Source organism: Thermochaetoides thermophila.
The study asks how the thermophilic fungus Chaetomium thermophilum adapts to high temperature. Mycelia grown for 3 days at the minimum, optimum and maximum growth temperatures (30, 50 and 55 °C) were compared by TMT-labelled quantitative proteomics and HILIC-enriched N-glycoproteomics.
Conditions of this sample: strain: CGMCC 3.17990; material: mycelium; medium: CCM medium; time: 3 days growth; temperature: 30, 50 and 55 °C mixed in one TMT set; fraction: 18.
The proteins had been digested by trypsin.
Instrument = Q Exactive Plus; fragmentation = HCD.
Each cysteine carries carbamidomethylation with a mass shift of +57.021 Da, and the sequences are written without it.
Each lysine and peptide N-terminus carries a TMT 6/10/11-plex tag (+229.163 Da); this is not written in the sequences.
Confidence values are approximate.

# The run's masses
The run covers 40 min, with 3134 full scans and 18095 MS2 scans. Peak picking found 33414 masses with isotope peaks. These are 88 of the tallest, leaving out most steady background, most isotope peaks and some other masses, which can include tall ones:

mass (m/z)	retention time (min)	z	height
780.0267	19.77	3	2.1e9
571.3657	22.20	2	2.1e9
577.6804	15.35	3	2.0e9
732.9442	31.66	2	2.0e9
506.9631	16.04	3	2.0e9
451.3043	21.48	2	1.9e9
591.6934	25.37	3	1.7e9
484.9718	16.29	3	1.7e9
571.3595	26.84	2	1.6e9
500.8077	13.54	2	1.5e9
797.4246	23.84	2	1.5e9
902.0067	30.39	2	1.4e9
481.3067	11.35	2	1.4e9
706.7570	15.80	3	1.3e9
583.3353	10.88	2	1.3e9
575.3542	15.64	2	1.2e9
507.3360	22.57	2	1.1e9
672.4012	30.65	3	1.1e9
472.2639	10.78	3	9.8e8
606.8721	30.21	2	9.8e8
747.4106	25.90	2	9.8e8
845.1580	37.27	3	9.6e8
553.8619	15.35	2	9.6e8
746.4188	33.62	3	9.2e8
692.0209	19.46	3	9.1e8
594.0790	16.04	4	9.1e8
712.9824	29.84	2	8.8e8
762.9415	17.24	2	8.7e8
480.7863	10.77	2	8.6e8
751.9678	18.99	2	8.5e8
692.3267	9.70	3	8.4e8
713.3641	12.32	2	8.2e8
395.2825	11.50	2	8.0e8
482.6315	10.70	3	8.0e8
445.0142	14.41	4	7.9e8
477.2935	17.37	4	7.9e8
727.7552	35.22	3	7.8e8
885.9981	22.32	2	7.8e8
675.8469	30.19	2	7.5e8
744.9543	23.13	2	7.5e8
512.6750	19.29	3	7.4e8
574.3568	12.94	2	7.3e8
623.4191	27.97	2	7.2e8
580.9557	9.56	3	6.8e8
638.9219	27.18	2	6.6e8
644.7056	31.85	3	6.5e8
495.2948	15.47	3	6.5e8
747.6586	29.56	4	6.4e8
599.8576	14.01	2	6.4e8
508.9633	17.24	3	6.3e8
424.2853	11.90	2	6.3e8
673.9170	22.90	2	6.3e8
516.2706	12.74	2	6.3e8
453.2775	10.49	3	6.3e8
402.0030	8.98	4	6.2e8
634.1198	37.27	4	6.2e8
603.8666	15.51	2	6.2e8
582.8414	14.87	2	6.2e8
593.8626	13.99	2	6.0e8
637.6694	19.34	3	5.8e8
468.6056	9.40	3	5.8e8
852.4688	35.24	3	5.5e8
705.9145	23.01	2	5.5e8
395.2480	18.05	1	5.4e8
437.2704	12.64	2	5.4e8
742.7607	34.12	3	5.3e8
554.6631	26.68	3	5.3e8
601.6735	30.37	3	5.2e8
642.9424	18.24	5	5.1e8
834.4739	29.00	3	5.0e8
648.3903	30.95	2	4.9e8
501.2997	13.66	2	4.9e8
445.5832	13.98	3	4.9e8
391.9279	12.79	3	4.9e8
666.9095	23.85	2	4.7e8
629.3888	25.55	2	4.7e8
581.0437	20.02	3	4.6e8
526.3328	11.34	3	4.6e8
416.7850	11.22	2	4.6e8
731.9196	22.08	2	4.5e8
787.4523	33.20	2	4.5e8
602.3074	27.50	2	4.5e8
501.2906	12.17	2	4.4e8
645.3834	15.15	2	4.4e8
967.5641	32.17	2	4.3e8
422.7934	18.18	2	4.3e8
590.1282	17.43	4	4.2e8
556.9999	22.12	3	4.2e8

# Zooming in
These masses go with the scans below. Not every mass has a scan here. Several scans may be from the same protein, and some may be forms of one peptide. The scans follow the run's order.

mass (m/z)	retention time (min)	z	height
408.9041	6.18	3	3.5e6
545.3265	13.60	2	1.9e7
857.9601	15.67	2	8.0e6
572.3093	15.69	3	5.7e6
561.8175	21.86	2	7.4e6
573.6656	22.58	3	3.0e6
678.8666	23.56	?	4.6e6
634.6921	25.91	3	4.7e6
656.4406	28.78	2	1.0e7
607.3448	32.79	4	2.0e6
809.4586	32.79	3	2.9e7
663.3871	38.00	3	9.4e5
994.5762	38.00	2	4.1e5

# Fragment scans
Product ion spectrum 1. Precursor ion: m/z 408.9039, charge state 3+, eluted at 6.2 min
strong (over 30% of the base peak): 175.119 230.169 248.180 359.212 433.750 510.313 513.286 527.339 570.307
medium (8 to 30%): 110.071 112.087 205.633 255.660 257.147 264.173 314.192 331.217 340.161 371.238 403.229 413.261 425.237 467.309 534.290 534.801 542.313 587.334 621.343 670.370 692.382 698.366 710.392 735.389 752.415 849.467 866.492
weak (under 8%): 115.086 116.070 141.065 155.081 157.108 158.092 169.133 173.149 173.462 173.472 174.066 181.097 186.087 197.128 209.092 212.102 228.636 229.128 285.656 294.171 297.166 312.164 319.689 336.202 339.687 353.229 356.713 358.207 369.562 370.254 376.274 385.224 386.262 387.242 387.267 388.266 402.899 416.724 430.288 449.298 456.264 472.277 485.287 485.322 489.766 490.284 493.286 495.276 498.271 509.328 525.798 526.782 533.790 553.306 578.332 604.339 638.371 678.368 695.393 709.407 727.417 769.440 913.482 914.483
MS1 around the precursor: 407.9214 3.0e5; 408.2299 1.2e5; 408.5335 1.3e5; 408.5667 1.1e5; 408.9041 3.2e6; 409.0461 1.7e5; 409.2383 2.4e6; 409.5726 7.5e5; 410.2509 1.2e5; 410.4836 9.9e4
Assigned peaks: 175.119 -> y(1) +R, 331.217 -> y(2) +R, 430.288 -> y(3) +V, 527.339 -> y(4) +P, 264.173 -> y(4)²⁺, 356.713 -> y(6)²⁺ +GQ, 769.440 -> y(7) +G, 385.224 -> y(7)²⁺, 866.492 -> y(8) +P, 433.750 -> y(8)²⁺, 359.212 -> b(1) +E, 456.264 -> b(2) +P, 513.286 -> b(3) +G, 570.307 -> b(4) +G, 698.366 -> b(5) +Q, 525.798 -> b(8)²⁺ +PVR, 157.108 -> y(1)-H2O, 158.092 -> y(1)-NH3, 314.192 -> y(2)-NH3, 413.261 -> y(3)-NH3, 509.328 -> y(4)-H2O, 510.313 -> y(4)-NH3, 255.660 -> y(4)-NH3²⁺, 638.371 -> y(5)-NH3, 319.689 -> y(5)-NH3²⁺, 695.393 -> y(6)-NH3, 752.415 -> y(7)-NH3, 849.467 -> y(8)-NH3, 425.237 -> y(8)-NH3²⁺, 495.276 -> b(3)-H2O, 485.287 -> a(3), 542.313 -> a(4), 670.370 -> a(5), 402.899 -> precursor-H2O³⁺, 403.229 -> precursor-NH3³⁺, 155.081 -> PG internal, 169.133 -> PV-CO internal, 186.087 -> GQ internal, 197.128 -> PV internal, 212.102 -> PGG internal, 340.161 -> PGGQ internal, 353.229 -> PVR internal, 112.087 -> imm. R-NH3, 230.169 -> whole tag
Leading candidate: EPGGQPVRR [0.99]
From: Protein CSN12 homolog (CTHT_0056910, G0SCE3, Chaetomium thermophilum)

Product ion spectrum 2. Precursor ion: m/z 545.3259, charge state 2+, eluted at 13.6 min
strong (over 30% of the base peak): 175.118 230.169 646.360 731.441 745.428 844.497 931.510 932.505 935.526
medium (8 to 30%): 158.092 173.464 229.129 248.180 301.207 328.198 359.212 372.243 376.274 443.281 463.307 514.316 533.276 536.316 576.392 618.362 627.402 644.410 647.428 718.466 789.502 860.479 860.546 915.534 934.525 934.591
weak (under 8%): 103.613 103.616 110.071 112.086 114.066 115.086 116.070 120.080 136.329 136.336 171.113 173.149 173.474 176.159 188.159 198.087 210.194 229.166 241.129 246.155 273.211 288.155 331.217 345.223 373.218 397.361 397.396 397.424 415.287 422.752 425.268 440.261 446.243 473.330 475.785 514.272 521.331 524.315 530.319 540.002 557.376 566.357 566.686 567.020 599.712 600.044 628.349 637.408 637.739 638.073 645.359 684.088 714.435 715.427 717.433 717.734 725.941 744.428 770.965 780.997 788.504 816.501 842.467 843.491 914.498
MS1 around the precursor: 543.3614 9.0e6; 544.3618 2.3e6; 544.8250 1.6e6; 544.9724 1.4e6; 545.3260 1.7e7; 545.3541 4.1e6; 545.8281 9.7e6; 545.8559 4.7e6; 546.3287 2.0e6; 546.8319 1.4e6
Assigned peaks: 175.118 -> y(1) +R, 246.155 -> y(2) +A, 345.223 -> y(3) +V, 557.376 -> y(5) +LV, 644.410 -> y(6) +S, 731.441 -> y(7) +S, 359.212 -> b(1) +E, 446.243 -> b(2) +S, 533.276 -> b(3) +S, 646.360 -> b(4) +L, 745.428 -> b(5) +V, 844.497 -> b(6) +V, 915.534 -> b(7) +A, 158.092 -> y(1)-NH3, 229.129 -> y(2)-NH3, 328.198 -> y(3)-NH3, 628.349 -> b(4)-H2O, 331.217 -> a(1), 618.362 -> a(4), 717.433 -> a(5), 816.501 -> a(6), 536.316 -> precursor-H2O²⁺, 288.155 -> SSL internal, 112.086 -> imm. R-NH3, 230.169 -> whole tag
Leading candidate: ESSLVVAR [0.99]
From: Malic enzyme-like protein (CTHT_0062150, G0SE23, Chaetomium thermophilum)
Another precursor seems to contribute: AAAALSK [z=2] - 372.243 -> b(2), 376.274 -> y(1), 443.281 -> b(3), 463.307 -> y(2), 514.316 -> b(4), 576.392 -> y(3), 627.402 -> b(5), 647.428 -> y(4), 714.435 -> b(6), 718.466 -> y(5), 789.502 -> y(6)

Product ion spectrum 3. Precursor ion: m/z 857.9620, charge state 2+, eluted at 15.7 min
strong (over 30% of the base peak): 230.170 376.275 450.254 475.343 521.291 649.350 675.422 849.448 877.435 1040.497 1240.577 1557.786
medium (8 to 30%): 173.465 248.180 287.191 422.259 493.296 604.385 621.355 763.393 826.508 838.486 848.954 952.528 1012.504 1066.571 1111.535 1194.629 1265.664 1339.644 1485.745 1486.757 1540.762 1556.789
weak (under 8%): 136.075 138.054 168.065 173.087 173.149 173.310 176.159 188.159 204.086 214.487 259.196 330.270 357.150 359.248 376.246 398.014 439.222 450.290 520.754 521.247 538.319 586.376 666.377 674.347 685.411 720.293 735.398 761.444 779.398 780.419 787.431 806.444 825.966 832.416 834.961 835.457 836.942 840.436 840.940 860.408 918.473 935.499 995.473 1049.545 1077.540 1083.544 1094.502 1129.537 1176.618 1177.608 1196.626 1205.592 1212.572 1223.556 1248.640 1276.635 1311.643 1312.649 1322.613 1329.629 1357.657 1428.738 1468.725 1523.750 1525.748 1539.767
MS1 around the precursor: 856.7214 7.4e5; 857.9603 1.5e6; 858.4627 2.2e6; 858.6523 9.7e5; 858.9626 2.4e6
Assigned peaks: 376.275 -> y(1) +K, 475.343 -> y(2) +V, 604.385 -> y(3) +E, 675.422 -> y(4) +A, 838.486 -> y(5) +Y, 952.528 -> y(6) +N, 1066.571 -> y(7) +N, 1194.629 -> y(8) +Q, 1265.664 -> y(9) +A, 1428.738 -> y(10) +Y, 287.191 -> b(1) +G, 450.254 -> b(2) +Y, 521.291 -> b(3) +A, 649.350 -> b(4) +Q, 763.393 -> b(5) +N, 877.435 -> b(6) +N, 1040.497 -> b(7) +Y, 1111.535 -> b(8) +A, 1240.577 -> b(9) +E, 1339.644 -> b(10) +V, 359.248 -> y(1)-NH3, 586.376 -> y(3)-H2O, 935.499 -> y(6)-NH3, 1049.545 -> y(7)-NH3, 1176.618 -> y(8)-H2O, 1177.608 -> y(8)-NH3, 1248.640 -> y(9)-NH3, 860.408 -> b(6)-NH3, 1094.502 -> b(8)-NH3, 1223.556 -> b(9)-NH3, 1322.613 -> b(10)-NH3, 259.196 -> a(1), 422.259 -> a(2), 493.296 -> a(3), 621.355 -> a(4), 735.398 -> a(5), 1012.504 -> a(7), 1083.544 -> a(8), 1311.643 -> a(10), 848.954 -> precursor-H2O²⁺, 849.448 -> precursor-NH3²⁺, 357.150 -> QNN internal, 136.075 -> imm. Y, 230.170 -> whole tag, 1312.649 -> a(10) 13C
Leading candidate: GYAQNNYAEVK [0.99]
From: Malic enzyme-like protein (CTHT_0062150, G0SE23, Chaetomium thermophilum)

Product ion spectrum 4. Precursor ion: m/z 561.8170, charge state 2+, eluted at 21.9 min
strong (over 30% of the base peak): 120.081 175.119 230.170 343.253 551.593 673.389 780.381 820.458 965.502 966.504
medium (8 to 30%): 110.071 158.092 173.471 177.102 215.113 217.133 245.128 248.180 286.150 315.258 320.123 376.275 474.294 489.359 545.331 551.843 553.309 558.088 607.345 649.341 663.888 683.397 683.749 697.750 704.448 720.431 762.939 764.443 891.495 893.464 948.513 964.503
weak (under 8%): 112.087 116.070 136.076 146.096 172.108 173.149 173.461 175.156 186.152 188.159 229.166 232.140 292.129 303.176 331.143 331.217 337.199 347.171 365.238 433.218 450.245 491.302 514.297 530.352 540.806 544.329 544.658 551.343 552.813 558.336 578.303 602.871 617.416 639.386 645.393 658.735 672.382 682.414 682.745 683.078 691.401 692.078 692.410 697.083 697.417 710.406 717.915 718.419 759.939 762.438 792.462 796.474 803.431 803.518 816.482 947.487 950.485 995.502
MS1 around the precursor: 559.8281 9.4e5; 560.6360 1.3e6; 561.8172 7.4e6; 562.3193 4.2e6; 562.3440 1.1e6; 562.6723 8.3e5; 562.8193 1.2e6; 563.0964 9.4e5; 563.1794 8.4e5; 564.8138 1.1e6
Assigned peaks: 175.119 -> y(1) +R, 232.140 -> y(2) +G, 303.176 -> y(3) +A, 450.245 -> y(4) +F, 578.303 -> y(5) +Q, 649.341 -> y(6) +A, 780.381 -> y(7) +M, 343.253 -> b(1) +I, 474.294 -> b(2) +M, 545.331 -> b(3) +A, 673.389 -> b(4) +Q, 820.458 -> b(5) +F, 891.495 -> b(6) +A, 948.513 -> b(7) +G, 158.092 -> y(1)-NH3, 215.113 -> y(2)-NH3, 286.150 -> y(3)-NH3, 433.218 -> y(4)-NH3, 803.431 -> b(5)-NH3, 315.258 -> a(1), 645.393 -> a(4), 792.462 -> a(5), 552.813 -> precursor-H2O²⁺, 553.309 -> precursor-NH3²⁺, 331.143 -> MAQ internal, 347.171 -> AQF internal, 112.087 -> imm. R-NH3, 120.081 -> imm. F, 230.170 -> whole tag
Leading candidate: IMAQFAGR [0.99]
From: Short-chain dehydrogenase/reductase 3 (CTHT_0053510, G0SDZ1, Chaetomium thermophilum)

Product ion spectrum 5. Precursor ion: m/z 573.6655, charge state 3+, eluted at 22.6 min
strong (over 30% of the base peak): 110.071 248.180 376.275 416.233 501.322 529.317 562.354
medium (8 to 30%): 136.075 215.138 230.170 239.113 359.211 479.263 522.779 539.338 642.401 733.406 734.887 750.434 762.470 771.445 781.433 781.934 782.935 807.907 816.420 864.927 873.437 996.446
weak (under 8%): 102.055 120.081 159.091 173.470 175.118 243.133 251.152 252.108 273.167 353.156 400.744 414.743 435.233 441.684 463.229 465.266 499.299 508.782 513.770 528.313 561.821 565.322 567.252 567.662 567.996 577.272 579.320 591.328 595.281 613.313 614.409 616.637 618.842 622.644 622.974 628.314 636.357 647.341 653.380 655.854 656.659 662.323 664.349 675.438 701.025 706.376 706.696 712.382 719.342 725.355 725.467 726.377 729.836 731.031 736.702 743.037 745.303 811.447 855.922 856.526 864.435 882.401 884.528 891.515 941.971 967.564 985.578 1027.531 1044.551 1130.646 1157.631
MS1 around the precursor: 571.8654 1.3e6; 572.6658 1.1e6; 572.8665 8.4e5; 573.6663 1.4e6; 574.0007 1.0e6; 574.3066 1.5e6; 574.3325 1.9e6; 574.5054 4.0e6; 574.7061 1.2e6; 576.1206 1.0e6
Assigned peaks: 376.275 -> y(1) +K, 562.354 -> y(2) +W, 675.438 -> y(3) +I, 762.470 -> y(4) +S, 891.515 -> y(5) +E, 251.152 -> b(2)²⁺ +DR, 414.743 -> b(5)²⁺ +EVV, 479.263 -> b(6)²⁺ +E, 1044.551 -> b(7) +S, 522.779 -> b(7)²⁺, 1157.631 -> b(8) +I, 579.320 -> b(8)²⁺, 273.167 -> y(2)-NH3²⁺, 613.313 -> b(3)-NH3, 712.382 -> b(4)-NH3, 811.447 -> b(5)-NH3, 1027.531 -> b(7)-NH3, 513.770 -> b(7)-H2O²⁺, 567.662 -> precursor-H2O³⁺, 567.996 -> precursor-NH3³⁺, 102.055 -> imm. E, 159.091 -> imm. W, 230.170 -> whole tag
Leading candidate: DREVVESIWK [0.99]
From: Cell division control protein 73 C-terminal domain-containing protein (CTHT_0033180, G0S5J5, Chaetomium thermophilum)

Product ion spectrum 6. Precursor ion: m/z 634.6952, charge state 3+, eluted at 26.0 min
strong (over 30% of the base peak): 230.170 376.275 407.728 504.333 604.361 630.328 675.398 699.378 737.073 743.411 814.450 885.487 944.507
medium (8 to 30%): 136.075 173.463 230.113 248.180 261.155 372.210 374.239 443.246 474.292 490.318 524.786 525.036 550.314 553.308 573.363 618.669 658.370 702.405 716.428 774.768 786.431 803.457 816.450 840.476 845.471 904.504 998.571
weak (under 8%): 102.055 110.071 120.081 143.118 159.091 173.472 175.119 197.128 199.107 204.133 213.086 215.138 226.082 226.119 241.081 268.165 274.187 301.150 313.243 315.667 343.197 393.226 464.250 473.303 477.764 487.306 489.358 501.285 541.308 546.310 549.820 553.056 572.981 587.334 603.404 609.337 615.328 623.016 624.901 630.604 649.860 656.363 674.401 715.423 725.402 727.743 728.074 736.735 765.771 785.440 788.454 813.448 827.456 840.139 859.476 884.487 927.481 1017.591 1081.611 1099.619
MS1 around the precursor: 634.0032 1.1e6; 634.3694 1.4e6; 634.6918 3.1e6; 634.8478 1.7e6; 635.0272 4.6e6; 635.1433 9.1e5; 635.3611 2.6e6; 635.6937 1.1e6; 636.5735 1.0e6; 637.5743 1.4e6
Assigned peaks: 376.275 -> y(1) +K, 490.318 -> y(2) +N, 604.361 -> y(3) +N, 675.398 -> y(4) +A, 803.457 -> y(5) +Q, 904.504 -> y(6) +T, 1017.591 -> y(7) +L, 501.285 -> b(3) +AAE, 630.328 -> b(4) +E, 743.411 -> b(5) +I, 814.450 -> b(6) +A, 885.487 -> b(7) +A, 998.571 -> b(8) +L, 1099.619 -> b(9) +T, 587.334 -> y(3)-NH3, 658.370 -> y(4)-NH3, 786.431 -> y(5)-NH3, 725.402 -> b(5)-H2O, 1081.611 -> b(9)-H2O, 715.423 -> a(5), 197.128 -> LT-H2O internal, 215.138 -> LT internal, 230.113 -> TQ internal, 301.150 -> TQA internal, 343.197 -> LTQ internal, 102.055 -> imm. E, 230.170 -> whole tag
Leading candidate: AAEEIAALTQANNK [0.99]
From: Uncharacterized protein (CTHT_0031770, G0S4V1, Chaetomium thermophilum)

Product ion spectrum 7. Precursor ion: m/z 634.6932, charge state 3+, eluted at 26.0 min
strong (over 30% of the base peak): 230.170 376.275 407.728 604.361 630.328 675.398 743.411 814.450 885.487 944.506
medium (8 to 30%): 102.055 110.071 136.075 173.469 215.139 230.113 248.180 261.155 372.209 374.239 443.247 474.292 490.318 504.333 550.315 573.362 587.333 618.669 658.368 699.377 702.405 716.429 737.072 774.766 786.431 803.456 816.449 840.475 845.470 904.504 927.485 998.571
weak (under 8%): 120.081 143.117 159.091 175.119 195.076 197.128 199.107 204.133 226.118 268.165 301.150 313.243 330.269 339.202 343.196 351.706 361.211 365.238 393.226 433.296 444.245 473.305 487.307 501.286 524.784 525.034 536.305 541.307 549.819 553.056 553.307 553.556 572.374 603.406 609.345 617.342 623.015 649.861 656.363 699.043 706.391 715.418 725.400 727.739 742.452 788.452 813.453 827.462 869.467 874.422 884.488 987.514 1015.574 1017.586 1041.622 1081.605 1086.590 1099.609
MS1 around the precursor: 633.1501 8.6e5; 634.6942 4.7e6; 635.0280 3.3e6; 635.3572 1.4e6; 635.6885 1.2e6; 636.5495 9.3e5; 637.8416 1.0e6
The same precursor as scan 6 and at about the same time. Shared peaks include scan 6's b(9), y(1), y(2), y(3), y(4), y(5), y(6) and y(7).
Assigned peaks: 376.275 -> y(1) +K, 490.318 -> y(2) +N, 604.361 -> y(3) +N, 675.398 -> y(4) +A, 803.456 -> y(5) +Q, 904.504 -> y(6) +T, 1017.586 -> y(7) +L, 501.286 -> b(3) +AAE, 630.328 -> b(4) +E, 743.411 -> b(5) +I, 814.450 -> b(6) +A, 885.487 -> b(7) +A, 998.571 -> b(8) +L, 1099.609 -> b(9) +T, 587.333 -> y(3)-NH3, 658.368 -> y(4)-NH3, 786.431 -> y(5)-NH3, 444.245 -> y(6)-NH3²⁺, 536.305 -> y(8)-NH3²⁺, 725.400 -> b(5)-H2O, 1081.605 -> b(9)-H2O, 715.418 -> a(5), 197.128 -> LT-H2O internal, 215.139 -> LT internal, 230.113 -> TQ internal, 301.150 -> TQA internal, 343.196 -> LTQ internal, 102.055 -> imm. E, 230.170 -> whole tag
Leading candidate: AAEEIAALTQANNK [0.99]
From: Uncharacterized protein (CTHT_0031770, G0S4V1, Chaetomium thermophilum)

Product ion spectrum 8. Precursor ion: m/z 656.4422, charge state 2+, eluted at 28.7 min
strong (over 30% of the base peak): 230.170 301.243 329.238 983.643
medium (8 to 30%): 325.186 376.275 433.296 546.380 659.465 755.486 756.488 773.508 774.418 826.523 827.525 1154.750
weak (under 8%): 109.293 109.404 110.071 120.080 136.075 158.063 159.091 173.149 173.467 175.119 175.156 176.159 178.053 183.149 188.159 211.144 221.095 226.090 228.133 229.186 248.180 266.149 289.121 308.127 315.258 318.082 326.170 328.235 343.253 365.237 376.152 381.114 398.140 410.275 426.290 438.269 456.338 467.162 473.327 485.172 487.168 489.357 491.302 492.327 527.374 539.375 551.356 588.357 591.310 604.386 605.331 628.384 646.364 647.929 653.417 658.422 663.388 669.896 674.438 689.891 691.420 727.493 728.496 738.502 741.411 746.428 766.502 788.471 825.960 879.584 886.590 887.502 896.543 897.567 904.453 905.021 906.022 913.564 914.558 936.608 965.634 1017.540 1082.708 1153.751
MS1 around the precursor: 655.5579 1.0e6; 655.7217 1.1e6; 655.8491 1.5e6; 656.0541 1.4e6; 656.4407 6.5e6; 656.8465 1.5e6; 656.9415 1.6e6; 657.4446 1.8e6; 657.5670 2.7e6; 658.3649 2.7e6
Assigned peaks: 376.275 -> y(1) +K, 433.296 -> y(2) +G, 546.380 -> y(3) +L, 659.465 -> y(4) +I, 773.508 -> y(5) +N, 886.590 -> y(6) +L, 983.643 -> y(7) +P, 492.327 -> y(7)²⁺, 329.238 -> b(1) +V, 426.290 -> b(2) +P, 539.375 -> b(3) +L, 653.417 -> b(4) +N, 766.502 -> b(5) +I, 879.584 -> b(6) +L, 936.608 -> b(7) +G, 756.488 -> y(5)-NH3, 301.243 -> a(1), 738.502 -> a(5), 647.929 -> precursor-NH3²⁺, 183.149 -> PL-CO internal, 211.144 -> PL internal, 228.133 -> LN internal, 325.186 -> PLN internal, 438.269 -> PLNI internal, 551.356 -> PLNIL internal, 230.170 -> whole tag
Leading candidate: VPLNILGK [0.99]
From: AB hydrolase-1 domain-containing protein (CTHT_0028800, G0S7U0, Chaetomium thermophilum)

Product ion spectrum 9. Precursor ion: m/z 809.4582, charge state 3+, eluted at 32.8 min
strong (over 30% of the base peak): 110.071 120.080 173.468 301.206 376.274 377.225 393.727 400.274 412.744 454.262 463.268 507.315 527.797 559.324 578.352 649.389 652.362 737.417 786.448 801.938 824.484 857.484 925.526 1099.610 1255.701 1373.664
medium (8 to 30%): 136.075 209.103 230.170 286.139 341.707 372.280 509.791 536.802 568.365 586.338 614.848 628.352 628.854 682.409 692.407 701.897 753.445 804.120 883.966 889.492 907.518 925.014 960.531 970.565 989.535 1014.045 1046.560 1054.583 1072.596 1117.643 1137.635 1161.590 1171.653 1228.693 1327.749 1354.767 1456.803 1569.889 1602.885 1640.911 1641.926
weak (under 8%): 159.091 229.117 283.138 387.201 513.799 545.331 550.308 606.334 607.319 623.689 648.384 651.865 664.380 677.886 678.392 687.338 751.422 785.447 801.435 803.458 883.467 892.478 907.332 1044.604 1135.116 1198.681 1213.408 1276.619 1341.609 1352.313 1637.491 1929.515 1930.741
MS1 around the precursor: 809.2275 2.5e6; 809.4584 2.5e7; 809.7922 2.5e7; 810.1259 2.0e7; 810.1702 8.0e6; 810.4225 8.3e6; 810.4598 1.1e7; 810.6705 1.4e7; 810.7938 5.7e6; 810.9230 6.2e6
Assigned peaks: 376.274 -> y(1) +K, 507.315 -> y(2) +M, 578.352 -> y(3) +A, 649.389 -> y(4) +A, 786.448 -> y(5) +H, 393.727 -> y(5)²⁺, 857.484 -> y(6) +A, 970.565 -> y(7) +L, 1099.610 -> y(8) +E, 550.308 -> y(8)²⁺, 1198.681 -> y(9) +V, 1255.701 -> y(10) +G, 628.352 -> y(10)²⁺, 1354.767 -> y(11) +V, 677.886 -> y(11)²⁺, 751.422 -> y(12)²⁺ +F, 1602.885 -> y(13) +T, 801.938 -> y(13)²⁺, 1014.045 -> y(18)²⁺, 301.206 -> b(1) +A, 400.274 -> b(2) +V, 568.365 -> b(4) +PA, 682.409 -> b(5) +N, 753.445 -> b(6) +A, 824.484 -> b(7) +A, 925.526 -> b(8) +T, 1072.596 -> b(9) +F, 1171.653 -> b(10) +V, 1228.693 -> b(11) +G, 1327.749 -> b(12) +V, 1456.803 -> b(13) +E, 1569.889 -> b(14) +L, 1640.911 -> b(15) +A, 889.492 -> b(16)²⁺ +H, 925.014 -> b(17)²⁺ +A, 960.531 -> b(18)²⁺ +A, 907.518 -> b(8)-H2O, 1054.583 -> b(9)-H2O, 372.280 -> a(2), 1044.604 -> a(9), 803.458 -> precursor-H2O³⁺, 209.103 -> AH internal, 229.117 -> VE internal, 283.138 -> PAN internal, 286.139 -> GVE internal, 110.071 -> imm. H, 120.080 -> imm. F, 230.170 -> whole tag, 628.854 -> y(10)²⁺ 13C, 678.392 -> y(11)²⁺ 13C, 1641.926 -> b(15) 13C
Leading candidate: AVPANAATFVGVELAHAAMK [0.99]
From: Putative mitochondrial carnitine protein (CTHT_0035320, G0S6R4, Chaetomium thermophilum)
Another precursor seems to contribute: KGENMVWVAEYVPDDGPAEIVAFSR [z=4] - 692.407 -> y(6), 989.535 -> y(9), 1046.560 -> y(10), 1117.643 -> b(6), 1161.590 -> y(11), 1276.619 -> y(12), 1373.664 -> y(13)

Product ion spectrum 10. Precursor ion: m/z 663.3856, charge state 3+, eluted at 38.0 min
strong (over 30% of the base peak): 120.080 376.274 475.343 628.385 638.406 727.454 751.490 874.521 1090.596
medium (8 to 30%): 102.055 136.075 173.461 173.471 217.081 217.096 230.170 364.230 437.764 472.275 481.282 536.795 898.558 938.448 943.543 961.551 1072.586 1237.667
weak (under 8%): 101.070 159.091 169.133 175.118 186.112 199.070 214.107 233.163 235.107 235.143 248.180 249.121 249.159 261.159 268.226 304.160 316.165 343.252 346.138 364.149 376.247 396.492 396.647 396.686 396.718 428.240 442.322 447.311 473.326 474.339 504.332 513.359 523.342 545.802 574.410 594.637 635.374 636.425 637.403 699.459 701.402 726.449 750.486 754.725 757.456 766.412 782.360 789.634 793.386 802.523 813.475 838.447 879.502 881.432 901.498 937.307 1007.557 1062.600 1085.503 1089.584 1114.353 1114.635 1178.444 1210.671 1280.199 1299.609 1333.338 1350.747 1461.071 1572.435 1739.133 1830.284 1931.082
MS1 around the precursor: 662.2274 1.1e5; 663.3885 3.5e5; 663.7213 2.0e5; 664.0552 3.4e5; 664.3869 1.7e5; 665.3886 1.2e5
Assigned peaks: 376.274 -> y(1) +K, 475.343 -> y(2) +V, 638.406 -> y(3) +Y, 751.490 -> y(4) +L, 376.247 -> y(4)²⁺, 898.558 -> y(5) +F, 1114.635 -> y(7) +SE, 343.252 -> b(1) +L, 442.322 -> b(2) +V, 513.359 -> b(3) +A, 628.385 -> b(4) +D, 727.454 -> b(5) +V, 874.521 -> b(6) +F, 961.551 -> b(7) +S, 1090.596 -> b(8) +E, 1237.667 -> b(9) +F, 1350.747 -> b(10) +L, 943.543 -> b(7)-H2O, 1072.586 -> b(8)-H2O, 699.459 -> a(5), 1062.600 -> a(8), 199.070 -> SE-H2O internal, 217.081 -> SE internal, 217.096 -> FS-H2O internal, 233.163 -> FL-CO internal, 235.107 -> FS internal, 261.159 -> FL internal, 346.138 -> FSE-H2O internal, 364.149 -> FSE internal, 102.055 -> imm. E, 120.080 -> imm. F, 136.075 -> imm. Y, 230.170 -> whole tag
Leading candidate: LVADVFSEFLYVK [0.99]
From: Uncharacterized protein (CTHT_0031770, G0S4V1, Chaetomium thermophilum)

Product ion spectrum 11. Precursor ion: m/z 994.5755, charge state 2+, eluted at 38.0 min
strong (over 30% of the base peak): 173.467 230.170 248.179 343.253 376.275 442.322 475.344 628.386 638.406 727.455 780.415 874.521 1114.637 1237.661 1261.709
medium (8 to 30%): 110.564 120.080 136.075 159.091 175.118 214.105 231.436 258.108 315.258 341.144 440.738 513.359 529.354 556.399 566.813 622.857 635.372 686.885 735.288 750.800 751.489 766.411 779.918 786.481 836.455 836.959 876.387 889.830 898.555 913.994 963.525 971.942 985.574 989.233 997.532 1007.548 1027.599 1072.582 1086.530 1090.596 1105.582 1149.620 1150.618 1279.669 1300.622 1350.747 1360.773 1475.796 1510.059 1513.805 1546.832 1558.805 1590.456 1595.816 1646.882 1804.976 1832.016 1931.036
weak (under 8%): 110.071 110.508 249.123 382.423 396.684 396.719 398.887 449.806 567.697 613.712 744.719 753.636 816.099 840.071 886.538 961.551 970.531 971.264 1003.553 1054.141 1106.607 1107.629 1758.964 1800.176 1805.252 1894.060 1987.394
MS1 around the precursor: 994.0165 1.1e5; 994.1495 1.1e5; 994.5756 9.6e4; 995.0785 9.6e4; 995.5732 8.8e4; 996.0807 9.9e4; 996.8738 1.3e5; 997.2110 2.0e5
Same neutral mass as scan 10, at another charge and at about the same time. The peaks in common include scan 10's b(9), b(10), y(1), y(2), y(3), y(4), y(5) and y(7).
Assigned peaks: 376.275 -> y(1) +K, 475.344 -> y(2) +V, 638.406 -> y(3) +Y, 751.489 -> y(4) +L, 898.555 -> y(5) +F, 1027.599 -> y(6) +E, 1114.637 -> y(7) +S, 1261.709 -> y(8) +F, 1360.773 -> y(9) +V, 1475.796 -> y(10) +D, 1546.832 -> y(11) +A, 343.253 -> b(1) +L, 442.322 -> b(2) +V, 513.359 -> b(3) +A, 628.386 -> b(4) +D, 727.455 -> b(5) +V, 874.521 -> b(6) +F, 961.551 -> b(7) +S, 1090.596 -> b(8) +E, 1237.661 -> b(9) +F, 1350.747 -> b(10) +L, 1513.805 -> b(11) +Y, 1072.582 -> b(8)-H2O, 315.258 -> a(1), 985.574 -> precursor-H2O²⁺, 120.080 -> imm. F, 136.075 -> imm. Y, 230.170 -> whole tag
Leading candidate: LVADVFSEFLYVK [0.99]
From: Uncharacterized protein (CTHT_0031770, G0S4V1, Chaetomium thermophilum)

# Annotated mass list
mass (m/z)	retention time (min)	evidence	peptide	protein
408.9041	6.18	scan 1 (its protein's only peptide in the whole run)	EPGGQPVRR	Protein CSN12 homolog (G0SCE3) (rests on one peptide)
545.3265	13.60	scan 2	ESSLVVAR	Malic enzyme-like protein (G0SE23)
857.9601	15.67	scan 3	GYAQNNYAEVK	Malic enzyme-like protein (G0SE23)
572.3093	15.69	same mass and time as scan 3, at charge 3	GYAQNNYAEVK	Malic enzyme-like protein (G0SE23)
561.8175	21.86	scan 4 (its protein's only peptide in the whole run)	IMAQFAGR	Short-chain dehydrogenase/reductase 3 (G0SDZ1) (rests on one peptide)
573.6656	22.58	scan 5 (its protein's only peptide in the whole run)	DREVVESIWK	Cell division control protein 73 C-terminal domain-containing protein (G0S5J5) (rests on one peptide)
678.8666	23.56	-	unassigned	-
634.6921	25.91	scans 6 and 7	AAEEIAALTQANNK	Uncharacterized protein (G0S4V1)
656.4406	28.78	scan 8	VPLNILGK	AB hydrolase-1 domain-containing protein (G0S7U0)
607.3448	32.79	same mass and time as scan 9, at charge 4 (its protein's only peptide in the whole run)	AVPANAATFVGVELAHAAMK	Putative mitochondrial carnitine protein (G0S6R4) (rests on one peptide)
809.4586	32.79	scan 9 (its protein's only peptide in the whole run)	AVPANAATFVGVELAHAAMK	Putative mitochondrial carnitine protein (G0S6R4) (rests on one peptide)
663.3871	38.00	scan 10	LVADVFSEFLYVK	Uncharacterized protein (G0S4V1)
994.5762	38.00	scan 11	LVADVFSEFLYVK	Uncharacterized protein (G0S4V1)

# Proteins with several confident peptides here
- Scans 2 and 3: 2 peptides of Malic enzyme-like protein (CTHT_0062150, G0SE23, Chaetomium thermophilum). These scans cover residues 266-276 and 796-803 of its 846 residues.
- Scans 6, 7, 10 and 11: 2 peptides of Uncharacterized protein (CTHT_0031770, G0S4V1, Chaetomium thermophilum). These scans cover residues 31-43 and 159-172 of its 743 residues.